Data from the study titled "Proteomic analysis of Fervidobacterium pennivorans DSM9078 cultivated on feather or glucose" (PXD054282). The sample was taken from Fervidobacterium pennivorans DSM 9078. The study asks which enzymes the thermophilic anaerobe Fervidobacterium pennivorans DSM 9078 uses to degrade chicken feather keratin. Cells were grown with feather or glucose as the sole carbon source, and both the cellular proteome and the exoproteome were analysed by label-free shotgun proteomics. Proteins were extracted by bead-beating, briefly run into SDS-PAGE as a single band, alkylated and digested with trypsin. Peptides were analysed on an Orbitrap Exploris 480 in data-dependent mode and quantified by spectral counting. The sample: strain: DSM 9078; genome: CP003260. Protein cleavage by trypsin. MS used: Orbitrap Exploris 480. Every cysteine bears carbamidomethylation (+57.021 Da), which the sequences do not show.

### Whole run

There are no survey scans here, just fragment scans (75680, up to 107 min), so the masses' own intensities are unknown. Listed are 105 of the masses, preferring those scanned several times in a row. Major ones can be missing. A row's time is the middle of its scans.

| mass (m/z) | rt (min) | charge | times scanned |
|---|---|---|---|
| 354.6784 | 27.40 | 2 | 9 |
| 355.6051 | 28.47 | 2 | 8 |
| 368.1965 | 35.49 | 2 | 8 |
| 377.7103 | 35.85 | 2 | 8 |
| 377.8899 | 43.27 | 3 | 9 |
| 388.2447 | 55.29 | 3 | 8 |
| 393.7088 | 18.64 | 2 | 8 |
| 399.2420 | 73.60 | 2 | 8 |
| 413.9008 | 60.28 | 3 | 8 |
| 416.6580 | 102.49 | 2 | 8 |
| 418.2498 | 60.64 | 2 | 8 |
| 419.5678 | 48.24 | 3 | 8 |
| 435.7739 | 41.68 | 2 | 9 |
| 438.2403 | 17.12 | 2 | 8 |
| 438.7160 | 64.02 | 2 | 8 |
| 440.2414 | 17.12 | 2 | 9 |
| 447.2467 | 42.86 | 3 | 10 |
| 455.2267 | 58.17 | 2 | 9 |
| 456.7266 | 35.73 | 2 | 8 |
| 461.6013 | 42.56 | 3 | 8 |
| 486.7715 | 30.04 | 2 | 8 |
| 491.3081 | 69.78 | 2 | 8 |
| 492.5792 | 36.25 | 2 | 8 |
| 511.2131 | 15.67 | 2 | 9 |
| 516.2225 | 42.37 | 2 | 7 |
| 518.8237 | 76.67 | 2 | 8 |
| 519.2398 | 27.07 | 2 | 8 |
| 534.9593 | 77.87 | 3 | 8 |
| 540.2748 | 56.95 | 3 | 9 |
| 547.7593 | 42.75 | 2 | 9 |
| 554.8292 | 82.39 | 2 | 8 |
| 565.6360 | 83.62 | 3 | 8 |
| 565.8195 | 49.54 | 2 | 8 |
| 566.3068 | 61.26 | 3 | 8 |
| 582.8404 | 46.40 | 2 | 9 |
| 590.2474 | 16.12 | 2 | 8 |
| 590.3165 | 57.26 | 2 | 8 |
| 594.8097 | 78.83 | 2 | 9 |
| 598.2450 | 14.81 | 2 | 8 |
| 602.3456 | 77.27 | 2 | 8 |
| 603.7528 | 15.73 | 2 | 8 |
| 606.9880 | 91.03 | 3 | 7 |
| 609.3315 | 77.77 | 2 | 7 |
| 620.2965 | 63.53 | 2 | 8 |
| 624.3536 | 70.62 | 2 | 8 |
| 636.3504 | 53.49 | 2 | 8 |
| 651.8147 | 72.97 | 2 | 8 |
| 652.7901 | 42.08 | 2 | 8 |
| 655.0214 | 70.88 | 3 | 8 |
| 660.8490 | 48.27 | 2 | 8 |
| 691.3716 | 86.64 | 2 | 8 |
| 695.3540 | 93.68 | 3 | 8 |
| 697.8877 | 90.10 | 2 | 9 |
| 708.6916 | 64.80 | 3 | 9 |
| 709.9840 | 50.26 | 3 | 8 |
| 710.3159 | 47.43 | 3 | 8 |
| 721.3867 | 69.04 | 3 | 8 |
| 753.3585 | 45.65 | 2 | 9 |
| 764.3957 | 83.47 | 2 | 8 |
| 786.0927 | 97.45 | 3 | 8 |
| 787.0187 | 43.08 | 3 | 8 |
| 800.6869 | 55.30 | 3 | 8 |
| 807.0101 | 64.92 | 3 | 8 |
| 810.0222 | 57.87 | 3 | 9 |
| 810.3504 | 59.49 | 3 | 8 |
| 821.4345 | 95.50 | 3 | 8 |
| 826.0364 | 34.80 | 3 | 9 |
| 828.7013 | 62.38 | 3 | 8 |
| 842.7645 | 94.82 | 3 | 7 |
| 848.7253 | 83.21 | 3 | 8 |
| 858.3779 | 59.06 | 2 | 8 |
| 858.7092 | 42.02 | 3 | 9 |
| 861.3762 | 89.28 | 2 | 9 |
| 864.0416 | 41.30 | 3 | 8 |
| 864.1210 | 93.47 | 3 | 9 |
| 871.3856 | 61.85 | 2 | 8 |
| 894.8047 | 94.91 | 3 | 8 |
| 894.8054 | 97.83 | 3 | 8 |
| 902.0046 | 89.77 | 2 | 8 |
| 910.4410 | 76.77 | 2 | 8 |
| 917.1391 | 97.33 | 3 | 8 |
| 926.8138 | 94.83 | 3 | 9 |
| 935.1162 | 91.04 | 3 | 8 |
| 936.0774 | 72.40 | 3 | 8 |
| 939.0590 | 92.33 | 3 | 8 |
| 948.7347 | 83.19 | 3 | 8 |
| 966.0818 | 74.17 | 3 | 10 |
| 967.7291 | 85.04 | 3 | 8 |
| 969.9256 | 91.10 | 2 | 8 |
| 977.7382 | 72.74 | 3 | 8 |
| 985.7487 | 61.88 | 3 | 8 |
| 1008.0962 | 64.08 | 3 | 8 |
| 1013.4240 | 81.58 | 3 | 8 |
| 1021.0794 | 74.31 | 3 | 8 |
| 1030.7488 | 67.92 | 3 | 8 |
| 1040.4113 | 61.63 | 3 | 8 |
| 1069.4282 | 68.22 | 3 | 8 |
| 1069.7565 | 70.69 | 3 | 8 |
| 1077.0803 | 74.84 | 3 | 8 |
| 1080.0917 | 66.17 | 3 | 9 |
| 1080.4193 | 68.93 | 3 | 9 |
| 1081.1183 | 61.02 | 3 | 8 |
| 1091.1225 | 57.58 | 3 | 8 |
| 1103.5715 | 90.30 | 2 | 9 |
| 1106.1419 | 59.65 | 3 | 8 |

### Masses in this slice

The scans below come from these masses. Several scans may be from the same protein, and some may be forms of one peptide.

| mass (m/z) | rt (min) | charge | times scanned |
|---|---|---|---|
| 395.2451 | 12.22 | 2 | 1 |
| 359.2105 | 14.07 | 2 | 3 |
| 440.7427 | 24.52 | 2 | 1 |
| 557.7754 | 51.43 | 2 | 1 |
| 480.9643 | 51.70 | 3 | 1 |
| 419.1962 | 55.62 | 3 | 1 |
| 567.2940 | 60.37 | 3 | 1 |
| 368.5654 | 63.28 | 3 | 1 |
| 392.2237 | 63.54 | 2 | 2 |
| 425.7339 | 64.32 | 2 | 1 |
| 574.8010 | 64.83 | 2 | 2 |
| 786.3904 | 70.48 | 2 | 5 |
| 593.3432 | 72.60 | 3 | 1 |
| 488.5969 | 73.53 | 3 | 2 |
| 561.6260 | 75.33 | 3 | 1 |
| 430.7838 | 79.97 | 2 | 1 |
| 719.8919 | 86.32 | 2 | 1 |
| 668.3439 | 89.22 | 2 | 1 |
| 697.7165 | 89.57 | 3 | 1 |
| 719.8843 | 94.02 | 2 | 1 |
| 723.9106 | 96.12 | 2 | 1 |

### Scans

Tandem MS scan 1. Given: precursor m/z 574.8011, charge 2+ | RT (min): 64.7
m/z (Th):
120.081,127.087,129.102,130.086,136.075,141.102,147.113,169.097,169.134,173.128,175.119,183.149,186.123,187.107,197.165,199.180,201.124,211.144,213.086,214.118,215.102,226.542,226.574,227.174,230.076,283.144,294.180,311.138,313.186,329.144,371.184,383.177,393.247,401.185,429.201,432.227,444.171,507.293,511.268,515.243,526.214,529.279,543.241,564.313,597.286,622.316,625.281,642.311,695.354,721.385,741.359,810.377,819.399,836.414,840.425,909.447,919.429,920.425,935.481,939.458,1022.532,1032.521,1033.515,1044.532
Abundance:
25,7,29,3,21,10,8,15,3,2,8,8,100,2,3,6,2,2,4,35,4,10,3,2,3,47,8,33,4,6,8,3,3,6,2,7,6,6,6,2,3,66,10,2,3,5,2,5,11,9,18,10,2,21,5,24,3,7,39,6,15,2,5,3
Peptide call: NVVDVDNVFK
Confidence in the match: firm
From: 2-oxoacid:ferredoxin oxidoreductase, gamma subunit (Ferpe_0351, H9UAE9)
Marked peaks: 186.123 = a2; 935.481 = y8; 214.118 = b2; 129.102 = y1-18; 120.081 = Imm-F; 836.414 = y7; 721.385 = y6; 294.180 = y2; 147.113 = y1; 444.171 = int DVDN; 507.293 = y4; 329.144 = int VDN; 622.316 = y5; 642.311 = b6; 313.186 = b3; 130.086 = y1-17; 393.247 = y3; 625.281 = b6-17

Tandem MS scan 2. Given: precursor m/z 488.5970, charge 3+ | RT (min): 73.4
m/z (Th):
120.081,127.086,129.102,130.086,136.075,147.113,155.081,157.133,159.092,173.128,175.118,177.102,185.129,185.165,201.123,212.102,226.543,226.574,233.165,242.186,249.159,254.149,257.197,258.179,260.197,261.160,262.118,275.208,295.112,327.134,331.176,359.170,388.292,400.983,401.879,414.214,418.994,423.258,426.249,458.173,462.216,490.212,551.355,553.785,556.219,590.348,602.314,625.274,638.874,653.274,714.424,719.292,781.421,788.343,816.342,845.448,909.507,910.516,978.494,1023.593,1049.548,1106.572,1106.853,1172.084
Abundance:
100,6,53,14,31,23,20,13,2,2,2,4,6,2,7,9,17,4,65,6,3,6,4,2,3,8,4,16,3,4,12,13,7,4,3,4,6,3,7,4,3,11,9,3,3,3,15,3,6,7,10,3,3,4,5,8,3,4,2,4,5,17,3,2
Peptide call: FIPGGFMYYIKK
Confidence in the match: firm
From: Sodium ion-translocating decarboxylase, beta subunit (Ferpe_1633, H9UDU9)
Marked peaks: 120.081 = Imm-F; 233.165 = a2; 129.102 = y1-18; 136.075 = Imm-Y; 147.113 = y1; 155.081 = int PG; 1106.572 = y9; 275.208 = y2; 602.314 = y10(2+); 130.086 = y1-17; 359.170 = int PGGF; 490.212 = int PGGFM; 714.424 = y5; 551.355 = y4; 212.102 = int PGG; 261.160 = b2; 653.274 = int PGGFMY; 388.292 = y3; 127.086 = int PG-28; 242.186 = int IK; 1049.548 = y8; 262.118 = int GGF; 458.173 = int MYY; 327.134 = int YY; 257.197 = y2-18; 553.785 = y9(2+); 401.879 = y10(3+); 295.112 = int MY; 258.179 = y2-17

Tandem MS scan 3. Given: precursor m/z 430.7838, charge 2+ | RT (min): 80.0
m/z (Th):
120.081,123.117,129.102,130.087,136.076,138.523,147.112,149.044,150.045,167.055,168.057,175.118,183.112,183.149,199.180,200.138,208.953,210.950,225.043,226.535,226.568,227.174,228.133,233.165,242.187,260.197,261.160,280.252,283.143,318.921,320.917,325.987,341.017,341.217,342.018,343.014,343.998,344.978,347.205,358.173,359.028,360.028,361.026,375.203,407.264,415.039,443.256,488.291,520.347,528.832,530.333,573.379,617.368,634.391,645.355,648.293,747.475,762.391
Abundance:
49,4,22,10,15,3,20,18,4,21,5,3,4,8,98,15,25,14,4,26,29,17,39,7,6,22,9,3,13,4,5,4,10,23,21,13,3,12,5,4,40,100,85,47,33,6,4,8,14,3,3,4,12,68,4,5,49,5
Peptide call: LLNLFLK
Confidence in the match: firm
From: Sodium ion-translocating decarboxylase, beta subunit (Ferpe_1633, H9UDU9)
Marked peaks: 199.180 = a2; 634.391 = y5; 120.081 = Imm-F; 747.475 = y6; 375.203 = int NLF; 407.264 = y3; 341.217 = b3; 260.197 = y2; 129.102 = y1-18; 147.112 = y1; 227.174 = b2; 520.347 = y4; 617.368 = y5-17; 130.087 = y1-17; 242.187 = y2-18

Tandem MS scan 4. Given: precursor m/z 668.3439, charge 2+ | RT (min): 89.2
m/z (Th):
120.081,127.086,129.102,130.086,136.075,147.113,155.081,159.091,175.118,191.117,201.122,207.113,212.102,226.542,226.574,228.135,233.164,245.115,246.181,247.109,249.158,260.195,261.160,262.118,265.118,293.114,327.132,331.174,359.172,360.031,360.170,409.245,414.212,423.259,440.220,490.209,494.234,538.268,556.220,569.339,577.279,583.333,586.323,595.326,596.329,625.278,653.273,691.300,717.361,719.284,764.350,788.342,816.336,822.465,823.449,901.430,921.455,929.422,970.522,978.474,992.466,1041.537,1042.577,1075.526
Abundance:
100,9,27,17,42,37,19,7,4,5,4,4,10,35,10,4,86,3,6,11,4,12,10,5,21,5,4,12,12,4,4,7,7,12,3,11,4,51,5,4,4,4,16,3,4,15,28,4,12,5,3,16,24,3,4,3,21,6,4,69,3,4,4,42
Relative to scan 2, this peptide measures about 128.10 Da lighter. Shared peaks include that scan's b2 and y1. Moved by the same mass: scan 2's y3 to 260.195 (y2 here), y4 to 423.259 (y3 here), y5 to 586.323 (y4 here), y8 to 921.455 (y7 here), y9 to 978.474 (y8 here).
Peptide call: FIPGGFMYYIK
Confidence in the match: firm
From: Sodium ion-translocating decarboxylase, beta subunit (Ferpe_1633, H9UDU9)
Marked peaks: 120.081 = Imm-F; 233.164 = a2; 978.474 = y8; 538.268 = y9(2+); 1075.526 = y9; 136.075 = Imm-Y; 147.113 = y1; 653.273 = int PGGFMY; 129.102 = y1-18; 921.455 = y7; 155.081 = int PG; 130.086 = y1-17; 586.323 = y4; 359.172 = int PGGF; 423.259 = y3; 717.361 = y5; 260.195 = y2; 490.209 = int PGGFM; 212.102 = int PGG; 261.160 = b2; 127.086 = int PG-28; 262.118 = int GGF; 327.132 = int YY; 440.220 = int YYI

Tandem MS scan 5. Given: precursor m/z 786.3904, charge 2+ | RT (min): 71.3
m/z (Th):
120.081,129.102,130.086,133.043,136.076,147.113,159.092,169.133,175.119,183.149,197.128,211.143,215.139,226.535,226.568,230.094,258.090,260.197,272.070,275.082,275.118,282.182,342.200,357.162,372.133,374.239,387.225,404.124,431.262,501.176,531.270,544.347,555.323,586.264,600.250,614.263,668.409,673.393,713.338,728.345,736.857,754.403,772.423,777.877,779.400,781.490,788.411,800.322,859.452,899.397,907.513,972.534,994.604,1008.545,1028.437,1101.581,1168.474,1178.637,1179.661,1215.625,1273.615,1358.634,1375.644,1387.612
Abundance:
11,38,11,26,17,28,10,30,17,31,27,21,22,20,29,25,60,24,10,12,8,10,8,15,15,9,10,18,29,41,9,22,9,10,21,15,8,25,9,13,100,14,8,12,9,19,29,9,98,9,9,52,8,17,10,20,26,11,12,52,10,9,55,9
Peptide call: VPCNEIADELGNLK
Confidence in the match: firm
From: 2-oxoacid:ferredoxin oxidoreductase, gamma subunit (Ferpe_0351, H9UAE9)
Marked peaks: 736.857 = y13(2+); 859.452 = y8; 258.090 = int PC; 1375.644 = y12; 972.534 = y9; 1215.625 = y11; 501.176 = int PCNE; 129.102 = y1-18; 169.133 = a2; 431.262 = y4; 788.411 = y7; 147.113 = y1; 197.128 = b2; 133.043 = Imm-C(cam); 673.393 = y6; 230.094 = int PC-28; 260.197 = y2; 544.347 = y5; 600.250 = b5; 1101.581 = y10; 404.124 = int CNE; 614.263 = int PCNEI; 372.133 = int PCN; 357.162 = b3; 728.345 = y13-17(2+); 777.877 = prec-17(2+); 275.082 = int CN; 130.086 = y1-17; 1028.437 = b9; 1358.634 = y12-17; 899.397 = b8; 713.338 = b6; 374.239 = y3
Likely interfering peptide: LGRIDILVNNAGITKDNLVYR, 3+, precursor 786.45. Ions: 175.119 = y1; 555.323 = b5; 668.409 = b6; 779.400 = y6; 781.490 = b7; 994.604 = b9; 1008.545 = y8

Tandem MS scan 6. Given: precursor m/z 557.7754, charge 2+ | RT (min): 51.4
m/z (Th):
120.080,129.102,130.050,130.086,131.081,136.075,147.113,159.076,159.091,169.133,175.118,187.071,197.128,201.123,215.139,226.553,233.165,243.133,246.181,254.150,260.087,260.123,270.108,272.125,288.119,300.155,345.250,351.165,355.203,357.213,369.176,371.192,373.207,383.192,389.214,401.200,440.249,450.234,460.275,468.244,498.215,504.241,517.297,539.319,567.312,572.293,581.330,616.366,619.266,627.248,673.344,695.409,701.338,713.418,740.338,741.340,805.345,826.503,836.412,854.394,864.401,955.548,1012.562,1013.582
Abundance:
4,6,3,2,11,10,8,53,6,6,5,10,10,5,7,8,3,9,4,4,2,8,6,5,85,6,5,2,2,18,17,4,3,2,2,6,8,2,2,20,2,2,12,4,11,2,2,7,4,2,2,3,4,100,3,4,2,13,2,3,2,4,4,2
Peptide call: LFFEQSESK
Confidence in the match: good
From: Fucose isomerase (Ferpe_1230, H9UCS5)
Marked peaks: 147.113 = y1; 129.102 = y1-18; 120.080 = Imm-F; 854.394 = y7; 233.165 = a2; 130.086 = y1-17
Likely interfering peptide: TGELPVGDVVK, 2+, precursor 557.31. Ions: 159.076 = b2; 246.181 = y2; 288.119 = b3; 345.250 = y3; 401.200 = b4; 460.275 = y4; 517.297 = y5; 616.366 = y6; 713.418 = y7; 826.503 = y8; 955.548 = y9; 1012.562 = y10

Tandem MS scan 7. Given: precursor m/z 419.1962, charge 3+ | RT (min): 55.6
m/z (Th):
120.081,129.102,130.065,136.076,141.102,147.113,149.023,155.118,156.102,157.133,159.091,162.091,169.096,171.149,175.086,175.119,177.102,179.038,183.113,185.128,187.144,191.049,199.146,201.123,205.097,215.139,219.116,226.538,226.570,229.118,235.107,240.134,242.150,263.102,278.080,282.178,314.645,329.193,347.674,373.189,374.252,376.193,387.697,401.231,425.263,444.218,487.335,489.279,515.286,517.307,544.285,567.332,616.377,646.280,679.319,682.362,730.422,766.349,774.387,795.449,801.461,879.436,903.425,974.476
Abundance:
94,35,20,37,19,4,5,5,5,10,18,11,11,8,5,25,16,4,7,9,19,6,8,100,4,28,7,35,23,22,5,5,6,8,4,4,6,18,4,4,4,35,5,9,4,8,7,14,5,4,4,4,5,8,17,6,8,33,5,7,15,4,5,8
Peptide call: no confident match

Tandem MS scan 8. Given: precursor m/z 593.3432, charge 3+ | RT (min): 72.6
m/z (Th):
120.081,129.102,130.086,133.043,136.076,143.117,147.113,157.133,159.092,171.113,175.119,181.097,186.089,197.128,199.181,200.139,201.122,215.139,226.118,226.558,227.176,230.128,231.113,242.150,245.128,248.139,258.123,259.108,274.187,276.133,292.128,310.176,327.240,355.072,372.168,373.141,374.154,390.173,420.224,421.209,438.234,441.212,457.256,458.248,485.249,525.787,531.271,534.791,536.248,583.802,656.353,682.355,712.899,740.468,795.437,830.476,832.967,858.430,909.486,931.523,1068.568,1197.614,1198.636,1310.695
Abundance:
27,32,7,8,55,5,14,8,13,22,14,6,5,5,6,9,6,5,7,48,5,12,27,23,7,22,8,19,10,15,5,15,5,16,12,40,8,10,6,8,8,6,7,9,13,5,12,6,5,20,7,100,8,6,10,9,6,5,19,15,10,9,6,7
Peptide call: LGAIILEHTSNIIEVR
Confidence in the match: firm
From: Flagellar motor protein (Ferpe_0036, H9U9K5)
Marked peaks: 242.150 = b3; 171.113 = b2; 931.523 = y8; 175.119 = y1; 1068.568 = y9; 274.187 = y2; 830.476 = y7; 1197.614 = y10; 1310.695 = y11; 457.256 = y8-18(2+); 534.791 = y9(2+); 832.967 = y15(2+); 525.787 = y9-18(2+); 143.117 = a2
Likely interfering peptide: QFNIPFQYK, 2+, precursor 592.81. Ions: 147.113 = y1; 276.133 = b2; 310.176 = y2; 438.234 = y3; 682.355 = y5; 795.437 = y6; 909.486 = y7

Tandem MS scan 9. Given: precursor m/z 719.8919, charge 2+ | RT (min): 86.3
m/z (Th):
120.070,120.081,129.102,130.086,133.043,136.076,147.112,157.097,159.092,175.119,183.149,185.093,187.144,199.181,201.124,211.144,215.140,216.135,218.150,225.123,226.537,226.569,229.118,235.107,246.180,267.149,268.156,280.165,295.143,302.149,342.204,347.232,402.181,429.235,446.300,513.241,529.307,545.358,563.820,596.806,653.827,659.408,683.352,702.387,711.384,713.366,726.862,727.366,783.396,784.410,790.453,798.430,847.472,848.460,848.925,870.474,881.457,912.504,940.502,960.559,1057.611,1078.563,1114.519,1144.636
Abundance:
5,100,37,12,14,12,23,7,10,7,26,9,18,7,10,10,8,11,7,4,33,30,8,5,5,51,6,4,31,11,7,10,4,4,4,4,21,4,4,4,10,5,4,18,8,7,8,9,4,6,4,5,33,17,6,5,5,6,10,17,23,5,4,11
Peptide call: FFSPLGMNVVTVK
Confidence in the match: firm
From: Uncharacterized protein (Ferpe_1350, H9UD34)
Marked peaks: 120.081 = Imm-F; 267.149 = a2; 129.102 = y1-18; 847.472 = y8; 295.143 = b2; 183.149 = int PL-28; 147.112 = y1; 1057.611 = y10; 529.307 = y10(2+); 960.559 = y9; 130.086 = y1-17; 1144.636 = y11; 211.144 = int PL; 201.124 = int VT; 347.232 = y3; 185.093 = int SP; 711.384 = prec-17(2+); 157.097 = int SP-28; 235.107 = int FS; 659.408 = y6; 246.180 = y2; 446.300 = y4; 563.820 = y11-18(2+); 545.358 = y5; 790.453 = y7; 402.181 = int GMNV

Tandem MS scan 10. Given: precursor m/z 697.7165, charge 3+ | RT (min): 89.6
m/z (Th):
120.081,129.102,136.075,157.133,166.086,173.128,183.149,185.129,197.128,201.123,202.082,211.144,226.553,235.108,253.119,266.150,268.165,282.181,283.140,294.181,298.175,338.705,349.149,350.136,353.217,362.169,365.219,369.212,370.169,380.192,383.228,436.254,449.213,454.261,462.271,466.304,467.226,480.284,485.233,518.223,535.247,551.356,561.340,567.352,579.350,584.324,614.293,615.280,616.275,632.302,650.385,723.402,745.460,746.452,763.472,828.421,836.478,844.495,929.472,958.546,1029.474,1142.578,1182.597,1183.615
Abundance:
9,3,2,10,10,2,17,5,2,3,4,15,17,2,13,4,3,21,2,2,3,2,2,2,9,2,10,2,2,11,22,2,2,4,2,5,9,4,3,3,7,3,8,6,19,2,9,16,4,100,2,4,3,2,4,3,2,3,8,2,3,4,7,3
Peptide call: VTIEERDEGILITLTNFK
Confidence in the match: good
From: Flagellar motor protein (Ferpe_0036, H9U9K5)
Marked peaks: 120.081 = Imm-F; 723.402 = y6; 1142.578 = b10; 1029.474 = b9; 129.102 = y1-18; 201.123 = b2; 294.181 = y2; 836.478 = y7; 173.128 = a2

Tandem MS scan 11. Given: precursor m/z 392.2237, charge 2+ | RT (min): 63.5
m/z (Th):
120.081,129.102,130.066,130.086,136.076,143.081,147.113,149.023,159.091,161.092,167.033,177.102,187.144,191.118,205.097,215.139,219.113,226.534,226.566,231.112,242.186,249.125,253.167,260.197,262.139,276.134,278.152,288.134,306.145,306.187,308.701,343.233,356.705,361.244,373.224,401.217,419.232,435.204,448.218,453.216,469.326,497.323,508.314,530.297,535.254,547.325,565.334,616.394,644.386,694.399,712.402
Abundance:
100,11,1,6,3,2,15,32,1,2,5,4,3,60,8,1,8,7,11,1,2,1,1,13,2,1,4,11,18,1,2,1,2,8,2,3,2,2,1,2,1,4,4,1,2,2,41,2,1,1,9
Peptide call: AFGFTLK
Confidence in the match: firm
From: Sodium ion-translocating decarboxylase, beta subunit (Ferpe_1633, H9UDU9)
Marked peaks: 120.081 = Imm-F; 191.118 = a2; 565.334 = y5; 306.145 = int GFT; 147.113 = y1; 260.197 = y2; 288.134 = int GFT-18; 129.102 = y1-18; 712.402 = y6; 361.244 = y3; 219.113 = b2; 205.097 = int FG; 130.086 = y1-17; 177.102 = int FG-28; 508.314 = y4; 187.144 = int TL-28; 547.325 = y5-18; 242.186 = y2-18; 356.705 = y6(2+); 453.216 = int FGFT; 419.232 = int GFTL; 231.112 = int FT-18; 276.134 = b3; 343.233 = y3-18; 249.125 = int FT; 215.139 = int TL

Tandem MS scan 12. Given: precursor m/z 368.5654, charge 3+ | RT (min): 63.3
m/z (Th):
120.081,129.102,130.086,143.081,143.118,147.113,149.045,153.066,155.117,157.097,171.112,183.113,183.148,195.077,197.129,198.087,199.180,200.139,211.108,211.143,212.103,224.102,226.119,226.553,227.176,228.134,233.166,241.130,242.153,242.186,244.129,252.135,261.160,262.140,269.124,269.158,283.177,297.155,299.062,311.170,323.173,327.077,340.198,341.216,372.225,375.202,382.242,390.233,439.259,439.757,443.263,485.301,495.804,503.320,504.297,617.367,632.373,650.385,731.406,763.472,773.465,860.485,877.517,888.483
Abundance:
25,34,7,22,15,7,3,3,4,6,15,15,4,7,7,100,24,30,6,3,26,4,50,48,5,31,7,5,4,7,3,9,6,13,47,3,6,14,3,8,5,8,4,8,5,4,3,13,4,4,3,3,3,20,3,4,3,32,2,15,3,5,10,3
Against scan 3, the neutral mass is about 243.12 Da heavier. Recurring here: scan 3's b2, b3 and y1. Shifted by that mass: that scan's y2 to 503.320 (y4 here), y3 to 650.385 (y5 here), y4 to 763.472 (y6 here), y5 to 877.517 (y7 here).
Peptide call: LLNLFLKDK
Confidence in the match: firm
From: Sodium ion-translocating decarboxylase, beta subunit (Ferpe_1633, H9UDU9)
Marked peaks: 129.102 = y1-18; 650.385 = y5; 120.081 = Imm-F; 199.180 = a2; 503.320 = y4; 763.472 = y6; 390.233 = y3; 262.140 = y2; 877.517 = y7; 341.216 = b3; 147.113 = y1; 130.086 = y1-17; 860.485 = y7-17; 372.225 = y3-18; 227.176 = b2; 375.202 = int NLF; 439.757 = y7(2+)+i; 439.259 = y7(2+); 495.804 = y8(2+); 244.129 = y2-18; 485.301 = y4-18; 632.373 = y5-18; 382.242 = y6(2+)

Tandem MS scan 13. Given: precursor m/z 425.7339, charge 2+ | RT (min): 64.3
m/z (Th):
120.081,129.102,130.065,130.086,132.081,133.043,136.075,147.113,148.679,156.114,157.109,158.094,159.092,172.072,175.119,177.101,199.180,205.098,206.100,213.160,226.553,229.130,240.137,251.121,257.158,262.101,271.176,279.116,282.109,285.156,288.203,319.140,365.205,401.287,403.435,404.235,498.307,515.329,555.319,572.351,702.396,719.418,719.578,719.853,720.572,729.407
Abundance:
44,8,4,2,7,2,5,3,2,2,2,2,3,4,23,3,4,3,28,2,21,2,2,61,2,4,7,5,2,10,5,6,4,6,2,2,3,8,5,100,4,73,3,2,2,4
Peptide call: MFGNLLR
Confidence in the match: firm
From: Sodium ion-translocating decarboxylase, beta subunit (Ferpe_1633, H9UDU9)
Marked peaks: 572.351 = y5; 719.418 = y6; 251.121 = a2; 120.081 = Imm-F; 175.119 = y1; 285.156 = int GNL; 515.329 = y4; 271.176 = y2-17; 401.287 = y3; 319.140 = int FGN; 555.319 = y5-17; 279.116 = b2; 288.203 = y2; 172.072 = int GN; 702.396 = y6-17; 177.101 = int FG-28; 498.307 = y4-17; 205.098 = int FG; 158.094 = y1-17; 157.109 = y1-18

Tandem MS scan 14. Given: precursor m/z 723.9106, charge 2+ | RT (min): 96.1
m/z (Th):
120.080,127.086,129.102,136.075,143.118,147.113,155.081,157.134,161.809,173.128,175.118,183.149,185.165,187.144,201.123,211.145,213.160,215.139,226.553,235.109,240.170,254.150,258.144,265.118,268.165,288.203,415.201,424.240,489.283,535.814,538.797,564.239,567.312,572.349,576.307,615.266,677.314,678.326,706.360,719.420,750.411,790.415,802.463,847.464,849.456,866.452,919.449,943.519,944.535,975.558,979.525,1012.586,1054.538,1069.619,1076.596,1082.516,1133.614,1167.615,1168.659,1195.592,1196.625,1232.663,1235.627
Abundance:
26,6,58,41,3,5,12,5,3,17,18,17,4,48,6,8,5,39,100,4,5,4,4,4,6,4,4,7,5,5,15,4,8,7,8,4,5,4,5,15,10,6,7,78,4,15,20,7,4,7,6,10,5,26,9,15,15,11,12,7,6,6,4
Compared with scan 13, the neutral mass is about 596.35 Da heavier. Shared peaks include that scan's y1, y2, y5 and y6.
Peptide call: TLVGPLM(+15.99)FGNLLR
Confidence in the match: firm
From: Sodium ion-translocating decarboxylase, beta subunit (Ferpe_1633, H9UDU9)
Marked peaks: 187.144 = a2; 215.139 = b2; 120.080 = Imm-F; 1069.619 = y10-64; 175.118 = y1; 1133.614 = y10; 538.797 = y9(2+); 719.420 = y6; 866.452 = y7; 1012.586 = y9-64; 1076.596 = y9; 567.312 = y10(2+); 572.349 = y5; 268.165 = int GPL; 979.525 = y8; 415.201 = int GPLM(+15.99); 288.203 = y2; 254.150 = int VGP

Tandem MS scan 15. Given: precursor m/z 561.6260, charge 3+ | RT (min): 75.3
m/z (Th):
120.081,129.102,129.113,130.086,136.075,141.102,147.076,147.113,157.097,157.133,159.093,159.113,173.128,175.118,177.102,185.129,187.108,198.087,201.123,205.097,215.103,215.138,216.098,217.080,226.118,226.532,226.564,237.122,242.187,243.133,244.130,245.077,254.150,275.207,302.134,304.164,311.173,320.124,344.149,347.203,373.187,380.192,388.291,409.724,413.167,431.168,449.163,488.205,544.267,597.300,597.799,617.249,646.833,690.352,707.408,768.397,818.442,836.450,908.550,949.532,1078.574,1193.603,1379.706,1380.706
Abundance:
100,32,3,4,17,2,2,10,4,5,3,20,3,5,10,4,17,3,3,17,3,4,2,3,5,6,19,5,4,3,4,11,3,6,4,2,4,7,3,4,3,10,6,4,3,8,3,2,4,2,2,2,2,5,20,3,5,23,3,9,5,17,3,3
Peptide call: FGVSVDEIEFGDLKK
Confidence in the match: firm
From: Fucose isomerase (Ferpe_1230, H9UCS5)
Marked peaks: 120.081 = Imm-F; 129.102 = y1-18; 836.450 = y7; 707.408 = y6; 159.113 = int VS-28; 205.097 = b2; 1193.603 = y10; 187.108 = int VS; 245.077 = int DE; 177.102 = a2; 147.113 = y1; 949.532 = y8; 320.124 = int FGD; 275.207 = y2; 388.291 = y3; 690.352 = y12(2+); 1078.574 = y9; 818.442 = y7-18; 226.118 = int GVS-18; 215.138 = int EI-28; 130.086 = y1-17; 242.187 = int LK; 409.724 = y7-18(2+); 244.130 = int GVS; 157.097 = int GV; 302.134 = int SVD; 768.397 = y14(2+); 215.103 = int VD; 1380.706 = y12+i; 243.133 = int EI; 373.187 = b4-18; 449.163 = int EFGD; 217.080 = int DE-28; 1379.706 = y12; 597.799 = y10(2+)+i; 597.300 = y10(2+); 304.164 = b3; 646.833 = y11(2+)

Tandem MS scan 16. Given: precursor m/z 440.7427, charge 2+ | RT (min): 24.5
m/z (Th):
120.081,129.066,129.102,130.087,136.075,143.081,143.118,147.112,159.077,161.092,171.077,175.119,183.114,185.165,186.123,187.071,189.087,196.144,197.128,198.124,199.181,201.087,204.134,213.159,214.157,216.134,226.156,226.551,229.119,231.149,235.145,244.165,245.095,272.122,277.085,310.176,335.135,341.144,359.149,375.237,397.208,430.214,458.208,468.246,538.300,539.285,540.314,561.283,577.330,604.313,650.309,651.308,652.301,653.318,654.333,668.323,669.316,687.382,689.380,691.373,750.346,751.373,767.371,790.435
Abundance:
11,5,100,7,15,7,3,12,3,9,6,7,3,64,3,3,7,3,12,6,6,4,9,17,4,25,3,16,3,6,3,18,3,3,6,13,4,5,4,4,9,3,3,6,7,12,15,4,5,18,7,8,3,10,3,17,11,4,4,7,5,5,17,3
Peptide call: LVEAASKY
Confidence in the match: firm
From: Sodium ion-translocating decarboxylase, beta subunit (Ferpe_1633, H9UDU9)
Marked peaks: 185.165 = a2; 213.159 = b2; 668.323 = y6; 136.075 = Imm-Y; 310.176 = y2; 539.285 = y5; 397.208 = y3; 650.309 = y6-18; 468.246 = y4; 272.122 = int EAA

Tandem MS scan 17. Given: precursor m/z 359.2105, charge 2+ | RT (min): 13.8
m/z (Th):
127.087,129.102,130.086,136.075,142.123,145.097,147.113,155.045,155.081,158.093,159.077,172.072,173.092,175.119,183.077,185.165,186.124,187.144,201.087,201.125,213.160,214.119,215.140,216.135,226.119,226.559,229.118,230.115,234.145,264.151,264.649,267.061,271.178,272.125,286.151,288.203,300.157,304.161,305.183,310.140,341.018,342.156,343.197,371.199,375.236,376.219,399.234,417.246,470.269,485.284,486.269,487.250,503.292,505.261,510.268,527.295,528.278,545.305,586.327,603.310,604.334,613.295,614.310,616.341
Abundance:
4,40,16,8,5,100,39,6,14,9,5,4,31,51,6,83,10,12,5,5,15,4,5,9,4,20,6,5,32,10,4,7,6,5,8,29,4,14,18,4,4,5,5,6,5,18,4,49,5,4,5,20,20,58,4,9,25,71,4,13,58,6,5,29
Relative to scan 16, the neutral mass is about 163.06 Da lighter. Shared peaks include that scan's b2. Shifted by that mass: that scan's y2 to 147.113 (y1 here), y3 to 234.145 (y2 here), y4 to 305.183 (y3 here), y5 to 376.219 (y4 here), y6 to 505.261 (y5 here).
Peptide call: LVEAASK
Confidence in the match: firm
From: Sodium ion-translocating decarboxylase, beta subunit (Ferpe_1633, H9UDU9)
Marked peaks: 185.165 = a2; 604.334 = y6; 505.261 = y5; 129.102 = y1-18; 147.113 = y1; 234.145 = y2; 487.250 = y5-18; 376.219 = y4; 305.183 = y3; 130.086 = y1-17; 213.160 = b2; 216.135 = y2-18; 272.125 = int EAA; 230.115 = int AAS; 300.157 = int VEA

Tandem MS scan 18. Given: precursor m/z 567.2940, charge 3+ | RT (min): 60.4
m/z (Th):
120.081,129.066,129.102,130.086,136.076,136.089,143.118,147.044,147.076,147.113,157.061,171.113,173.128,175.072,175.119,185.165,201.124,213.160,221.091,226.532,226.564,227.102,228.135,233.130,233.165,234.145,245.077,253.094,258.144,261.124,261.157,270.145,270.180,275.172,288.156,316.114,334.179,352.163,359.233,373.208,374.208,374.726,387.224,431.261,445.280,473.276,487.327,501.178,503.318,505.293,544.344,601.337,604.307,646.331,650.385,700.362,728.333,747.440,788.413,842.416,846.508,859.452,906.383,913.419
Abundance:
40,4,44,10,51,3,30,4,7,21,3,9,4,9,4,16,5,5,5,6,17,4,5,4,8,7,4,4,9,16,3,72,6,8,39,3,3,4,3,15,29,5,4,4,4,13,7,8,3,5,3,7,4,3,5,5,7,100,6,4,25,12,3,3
Compared with scan 5, this peptide measures about 128.09 Da heavier. Recurring here: that scan's y1, y4, y5, y7 and y8. Moved by the same mass: that scan's b5 to 728.333 (b6 here).
Peptide call: KVPCNEIADELGNLK
Confidence in the match: fair
From: 2-oxoacid:ferredoxin oxidoreductase, gamma subunit (Ferpe_0351, H9UAE9), if the peptide is right
Marked peaks: 129.102 = y1-18; 147.113 = y1; 859.452 = y8; 130.086 = y1-17; 728.333 = b6; 788.413 = y7; 842.416 = y8-17; 431.261 = y4; 544.344 = y5

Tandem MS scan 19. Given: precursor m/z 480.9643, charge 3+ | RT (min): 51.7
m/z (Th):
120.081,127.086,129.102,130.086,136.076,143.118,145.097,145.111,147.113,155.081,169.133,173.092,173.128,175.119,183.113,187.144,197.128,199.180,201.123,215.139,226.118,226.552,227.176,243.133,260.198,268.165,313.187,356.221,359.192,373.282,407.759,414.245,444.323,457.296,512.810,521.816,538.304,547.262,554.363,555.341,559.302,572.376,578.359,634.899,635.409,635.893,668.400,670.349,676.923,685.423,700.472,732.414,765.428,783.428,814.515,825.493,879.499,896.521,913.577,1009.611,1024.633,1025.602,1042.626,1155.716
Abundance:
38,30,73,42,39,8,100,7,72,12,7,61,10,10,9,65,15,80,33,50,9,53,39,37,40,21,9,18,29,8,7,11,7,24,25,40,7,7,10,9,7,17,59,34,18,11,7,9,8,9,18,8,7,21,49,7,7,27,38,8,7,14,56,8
Peptide call: ATLIEVNKQAILK
Confidence in the match: firm
From: 2-oxoacid:ferredoxin oxidoreductase, gamma subunit (Ferpe_0351, H9UAE9)
Marked peaks: 145.097 = a2; 199.180 = int LI-28; 129.102 = y1-18; 147.113 = y1; 187.144 = y3(2+); 173.092 = b2; 578.359 = y10(2+); 1042.626 = y9; 215.139 = int TL; 814.515 = y7; 130.086 = y1-17; 260.198 = y2; 521.816 = y9(2+); 227.176 = int LI; 913.577 = y8; 243.133 = int IE; 634.899 = y11(2+); 512.810 = y9-18(2+); 457.296 = y8(2+); 268.165 = b3-18; 356.221 = int LIE; 700.472 = y6; 572.376 = y5; 197.128 = int TL-18; 1025.602 = y9-17; 155.081 = b2-18; 685.423 = y12(2+); 313.187 = int QAI; 1155.716 = y10; 373.282 = y3; 407.759 = y7(2+); 444.323 = y4

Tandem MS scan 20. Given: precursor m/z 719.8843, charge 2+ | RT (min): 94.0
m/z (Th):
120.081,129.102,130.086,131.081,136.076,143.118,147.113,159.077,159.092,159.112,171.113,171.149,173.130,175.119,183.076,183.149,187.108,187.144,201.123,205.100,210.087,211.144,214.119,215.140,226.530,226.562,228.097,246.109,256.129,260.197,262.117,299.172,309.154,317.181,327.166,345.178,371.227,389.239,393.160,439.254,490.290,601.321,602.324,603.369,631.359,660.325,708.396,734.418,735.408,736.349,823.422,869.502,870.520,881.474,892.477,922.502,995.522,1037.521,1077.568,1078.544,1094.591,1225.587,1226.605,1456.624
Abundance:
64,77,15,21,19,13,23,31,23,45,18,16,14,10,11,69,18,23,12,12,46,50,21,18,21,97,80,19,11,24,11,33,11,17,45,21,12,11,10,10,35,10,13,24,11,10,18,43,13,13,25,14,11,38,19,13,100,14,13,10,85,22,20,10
Peptide call: ASSVVNFMLTELK
Confidence in the match: firm
From: Flagellar motor protein (Ferpe_0036, H9U9K5)
Marked peaks: 995.522 = y8; 1094.591 = y9; 228.097 = b3-18; 129.102 = y1-18; 120.081 = Imm-F; 159.112 = int SV-28; 327.166 = b4-18; 734.418 = y6; 881.474 = y7; 490.290 = y4; 159.077 = b2; 603.369 = y5; 260.197 = y2; 187.144 = int LT-28; 147.113 = y1; 131.081 = a2; 345.178 = b4; 214.119 = int VN; 246.109 = b3; 187.108 = int SV; 215.140 = int LT; 317.181 = a4; 130.086 = y1-17; 1077.568 = y9-17; 371.227 = y3-18; 262.117 = int NF; 389.239 = y3; 393.160 = int NFM

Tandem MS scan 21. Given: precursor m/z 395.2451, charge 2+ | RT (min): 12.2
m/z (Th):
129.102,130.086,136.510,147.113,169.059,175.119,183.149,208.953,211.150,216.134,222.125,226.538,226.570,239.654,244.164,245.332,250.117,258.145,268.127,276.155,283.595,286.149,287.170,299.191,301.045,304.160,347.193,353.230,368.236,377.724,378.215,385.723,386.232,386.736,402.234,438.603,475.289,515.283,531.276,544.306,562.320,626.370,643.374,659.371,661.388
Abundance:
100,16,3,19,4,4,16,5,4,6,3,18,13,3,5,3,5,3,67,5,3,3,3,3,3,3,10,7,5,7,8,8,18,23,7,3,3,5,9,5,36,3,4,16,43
Peptide call: KVSKAEK
Confidence in the match: firm
From: Sodium ion-translocating decarboxylase, beta subunit (Ferpe_1633, H9UDU9)
Marked peaks: 129.102 = y1-18; 661.388 = y6; 562.320 = y5; 386.736 = prec-17(2+); 147.113 = y1; 130.086 = y1-17; 347.193 = y3; 544.306 = y5-18; 276.155 = y2; 643.374 = b6; 475.289 = y4; 258.145 = y2-18; 287.170 = int SKA

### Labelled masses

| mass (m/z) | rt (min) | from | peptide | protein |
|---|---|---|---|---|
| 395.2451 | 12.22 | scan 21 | KVSKAEK | Sodium ion-translocating decarboxylase, beta subunit (H9UDU9) |
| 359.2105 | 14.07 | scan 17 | LVEAASK | Sodium ion-translocating decarboxylase, beta subunit (H9UDU9) |
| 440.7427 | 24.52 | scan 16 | LVEAASKY | Sodium ion-translocating decarboxylase, beta subunit (H9UDU9) |
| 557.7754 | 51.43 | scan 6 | LFFEQSESK | Fucose isomerase (H9UCS5) |
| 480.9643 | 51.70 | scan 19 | ATLIEVNKQAILK | 2-oxoacid:ferredoxin oxidoreductase, gamma subunit (H9UAE9) |
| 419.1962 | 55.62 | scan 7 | not assigned | - |
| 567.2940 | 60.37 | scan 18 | KVPCNEIADELGNLK (uncertain) | 2-oxoacid:ferredoxin oxidoreductase, gamma subunit (H9UAE9), if the peptide is right |
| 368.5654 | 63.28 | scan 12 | LLNLFLKDK | Sodium ion-translocating decarboxylase, beta subunit (H9UDU9) |
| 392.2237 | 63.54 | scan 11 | AFGFTLK | Sodium ion-translocating decarboxylase, beta subunit (H9UDU9) |
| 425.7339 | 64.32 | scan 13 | MFGNLLR | Sodium ion-translocating decarboxylase, beta subunit (H9UDU9) |
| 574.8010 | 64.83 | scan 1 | NVVDVDNVFK | 2-oxoacid:ferredoxin oxidoreductase, gamma subunit (H9UAE9) |
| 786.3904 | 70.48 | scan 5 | VPCNEIADELGNLK | 2-oxoacid:ferredoxin oxidoreductase, gamma subunit (H9UAE9) |
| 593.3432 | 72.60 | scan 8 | LGAIILEHTSNIIEVR | Flagellar motor protein (H9U9K5) |
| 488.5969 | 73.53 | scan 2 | FIPGGFMYYIKK | Sodium ion-translocating decarboxylase, beta subunit (H9UDU9) |
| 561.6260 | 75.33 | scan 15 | FGVSVDEIEFGDLKK | Fucose isomerase (H9UCS5) |
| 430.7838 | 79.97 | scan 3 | LLNLFLK | Sodium ion-translocating decarboxylase, beta subunit (H9UDU9) |
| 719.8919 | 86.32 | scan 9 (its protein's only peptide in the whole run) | FFSPLGMNVVTVK | Uncharacterized protein (H9UD34) (rests on one peptide) |
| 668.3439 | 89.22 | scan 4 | FIPGGFMYYIK | Sodium ion-translocating decarboxylase, beta subunit (H9UDU9) |
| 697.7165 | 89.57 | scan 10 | VTIEERDEGILITLTNFK | Flagellar motor protein (H9U9K5) |
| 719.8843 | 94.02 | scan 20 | ASSVVNFMLTELK | Flagellar motor protein (H9U9K5) |
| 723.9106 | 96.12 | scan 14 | TLVGPLM(+15.99)FGNLLR | Sodium ion-translocating decarboxylase, beta subunit (H9UDU9) |

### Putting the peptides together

- Scans 1, 5 and 19: 3 peptides of 2-oxoacid:ferredoxin oxidoreductase, gamma subunit (Ferpe_0351, H9UAE9). These scans cover residues 112-125, 140-149 and 160-172 of its 181 residues. Scan 18 may belong here too.
- Scans 2, 3, 4, 11, 12, 13, 14, 16, 17 and 21: 10 peptides of Sodium ion-translocating decarboxylase, beta subunit (Ferpe_1633, H9UDU9). These scans cover residues 76-87, 137-143, 211-217, 237-249, 257-264 and 315-323 of its 384 residues.
- Scans 6 and 15: 2 peptides of Fucose isomerase (Ferpe_1230, H9UCS5). These scans cover residues 196-219 of its 483 residues.
- Scans 8, 10 and 20: 3 peptides of Flagellar motor protein (Ferpe_0036, H9U9K5). These scans cover residues 96-113, 133-148 and 173-185 of its 290 residues.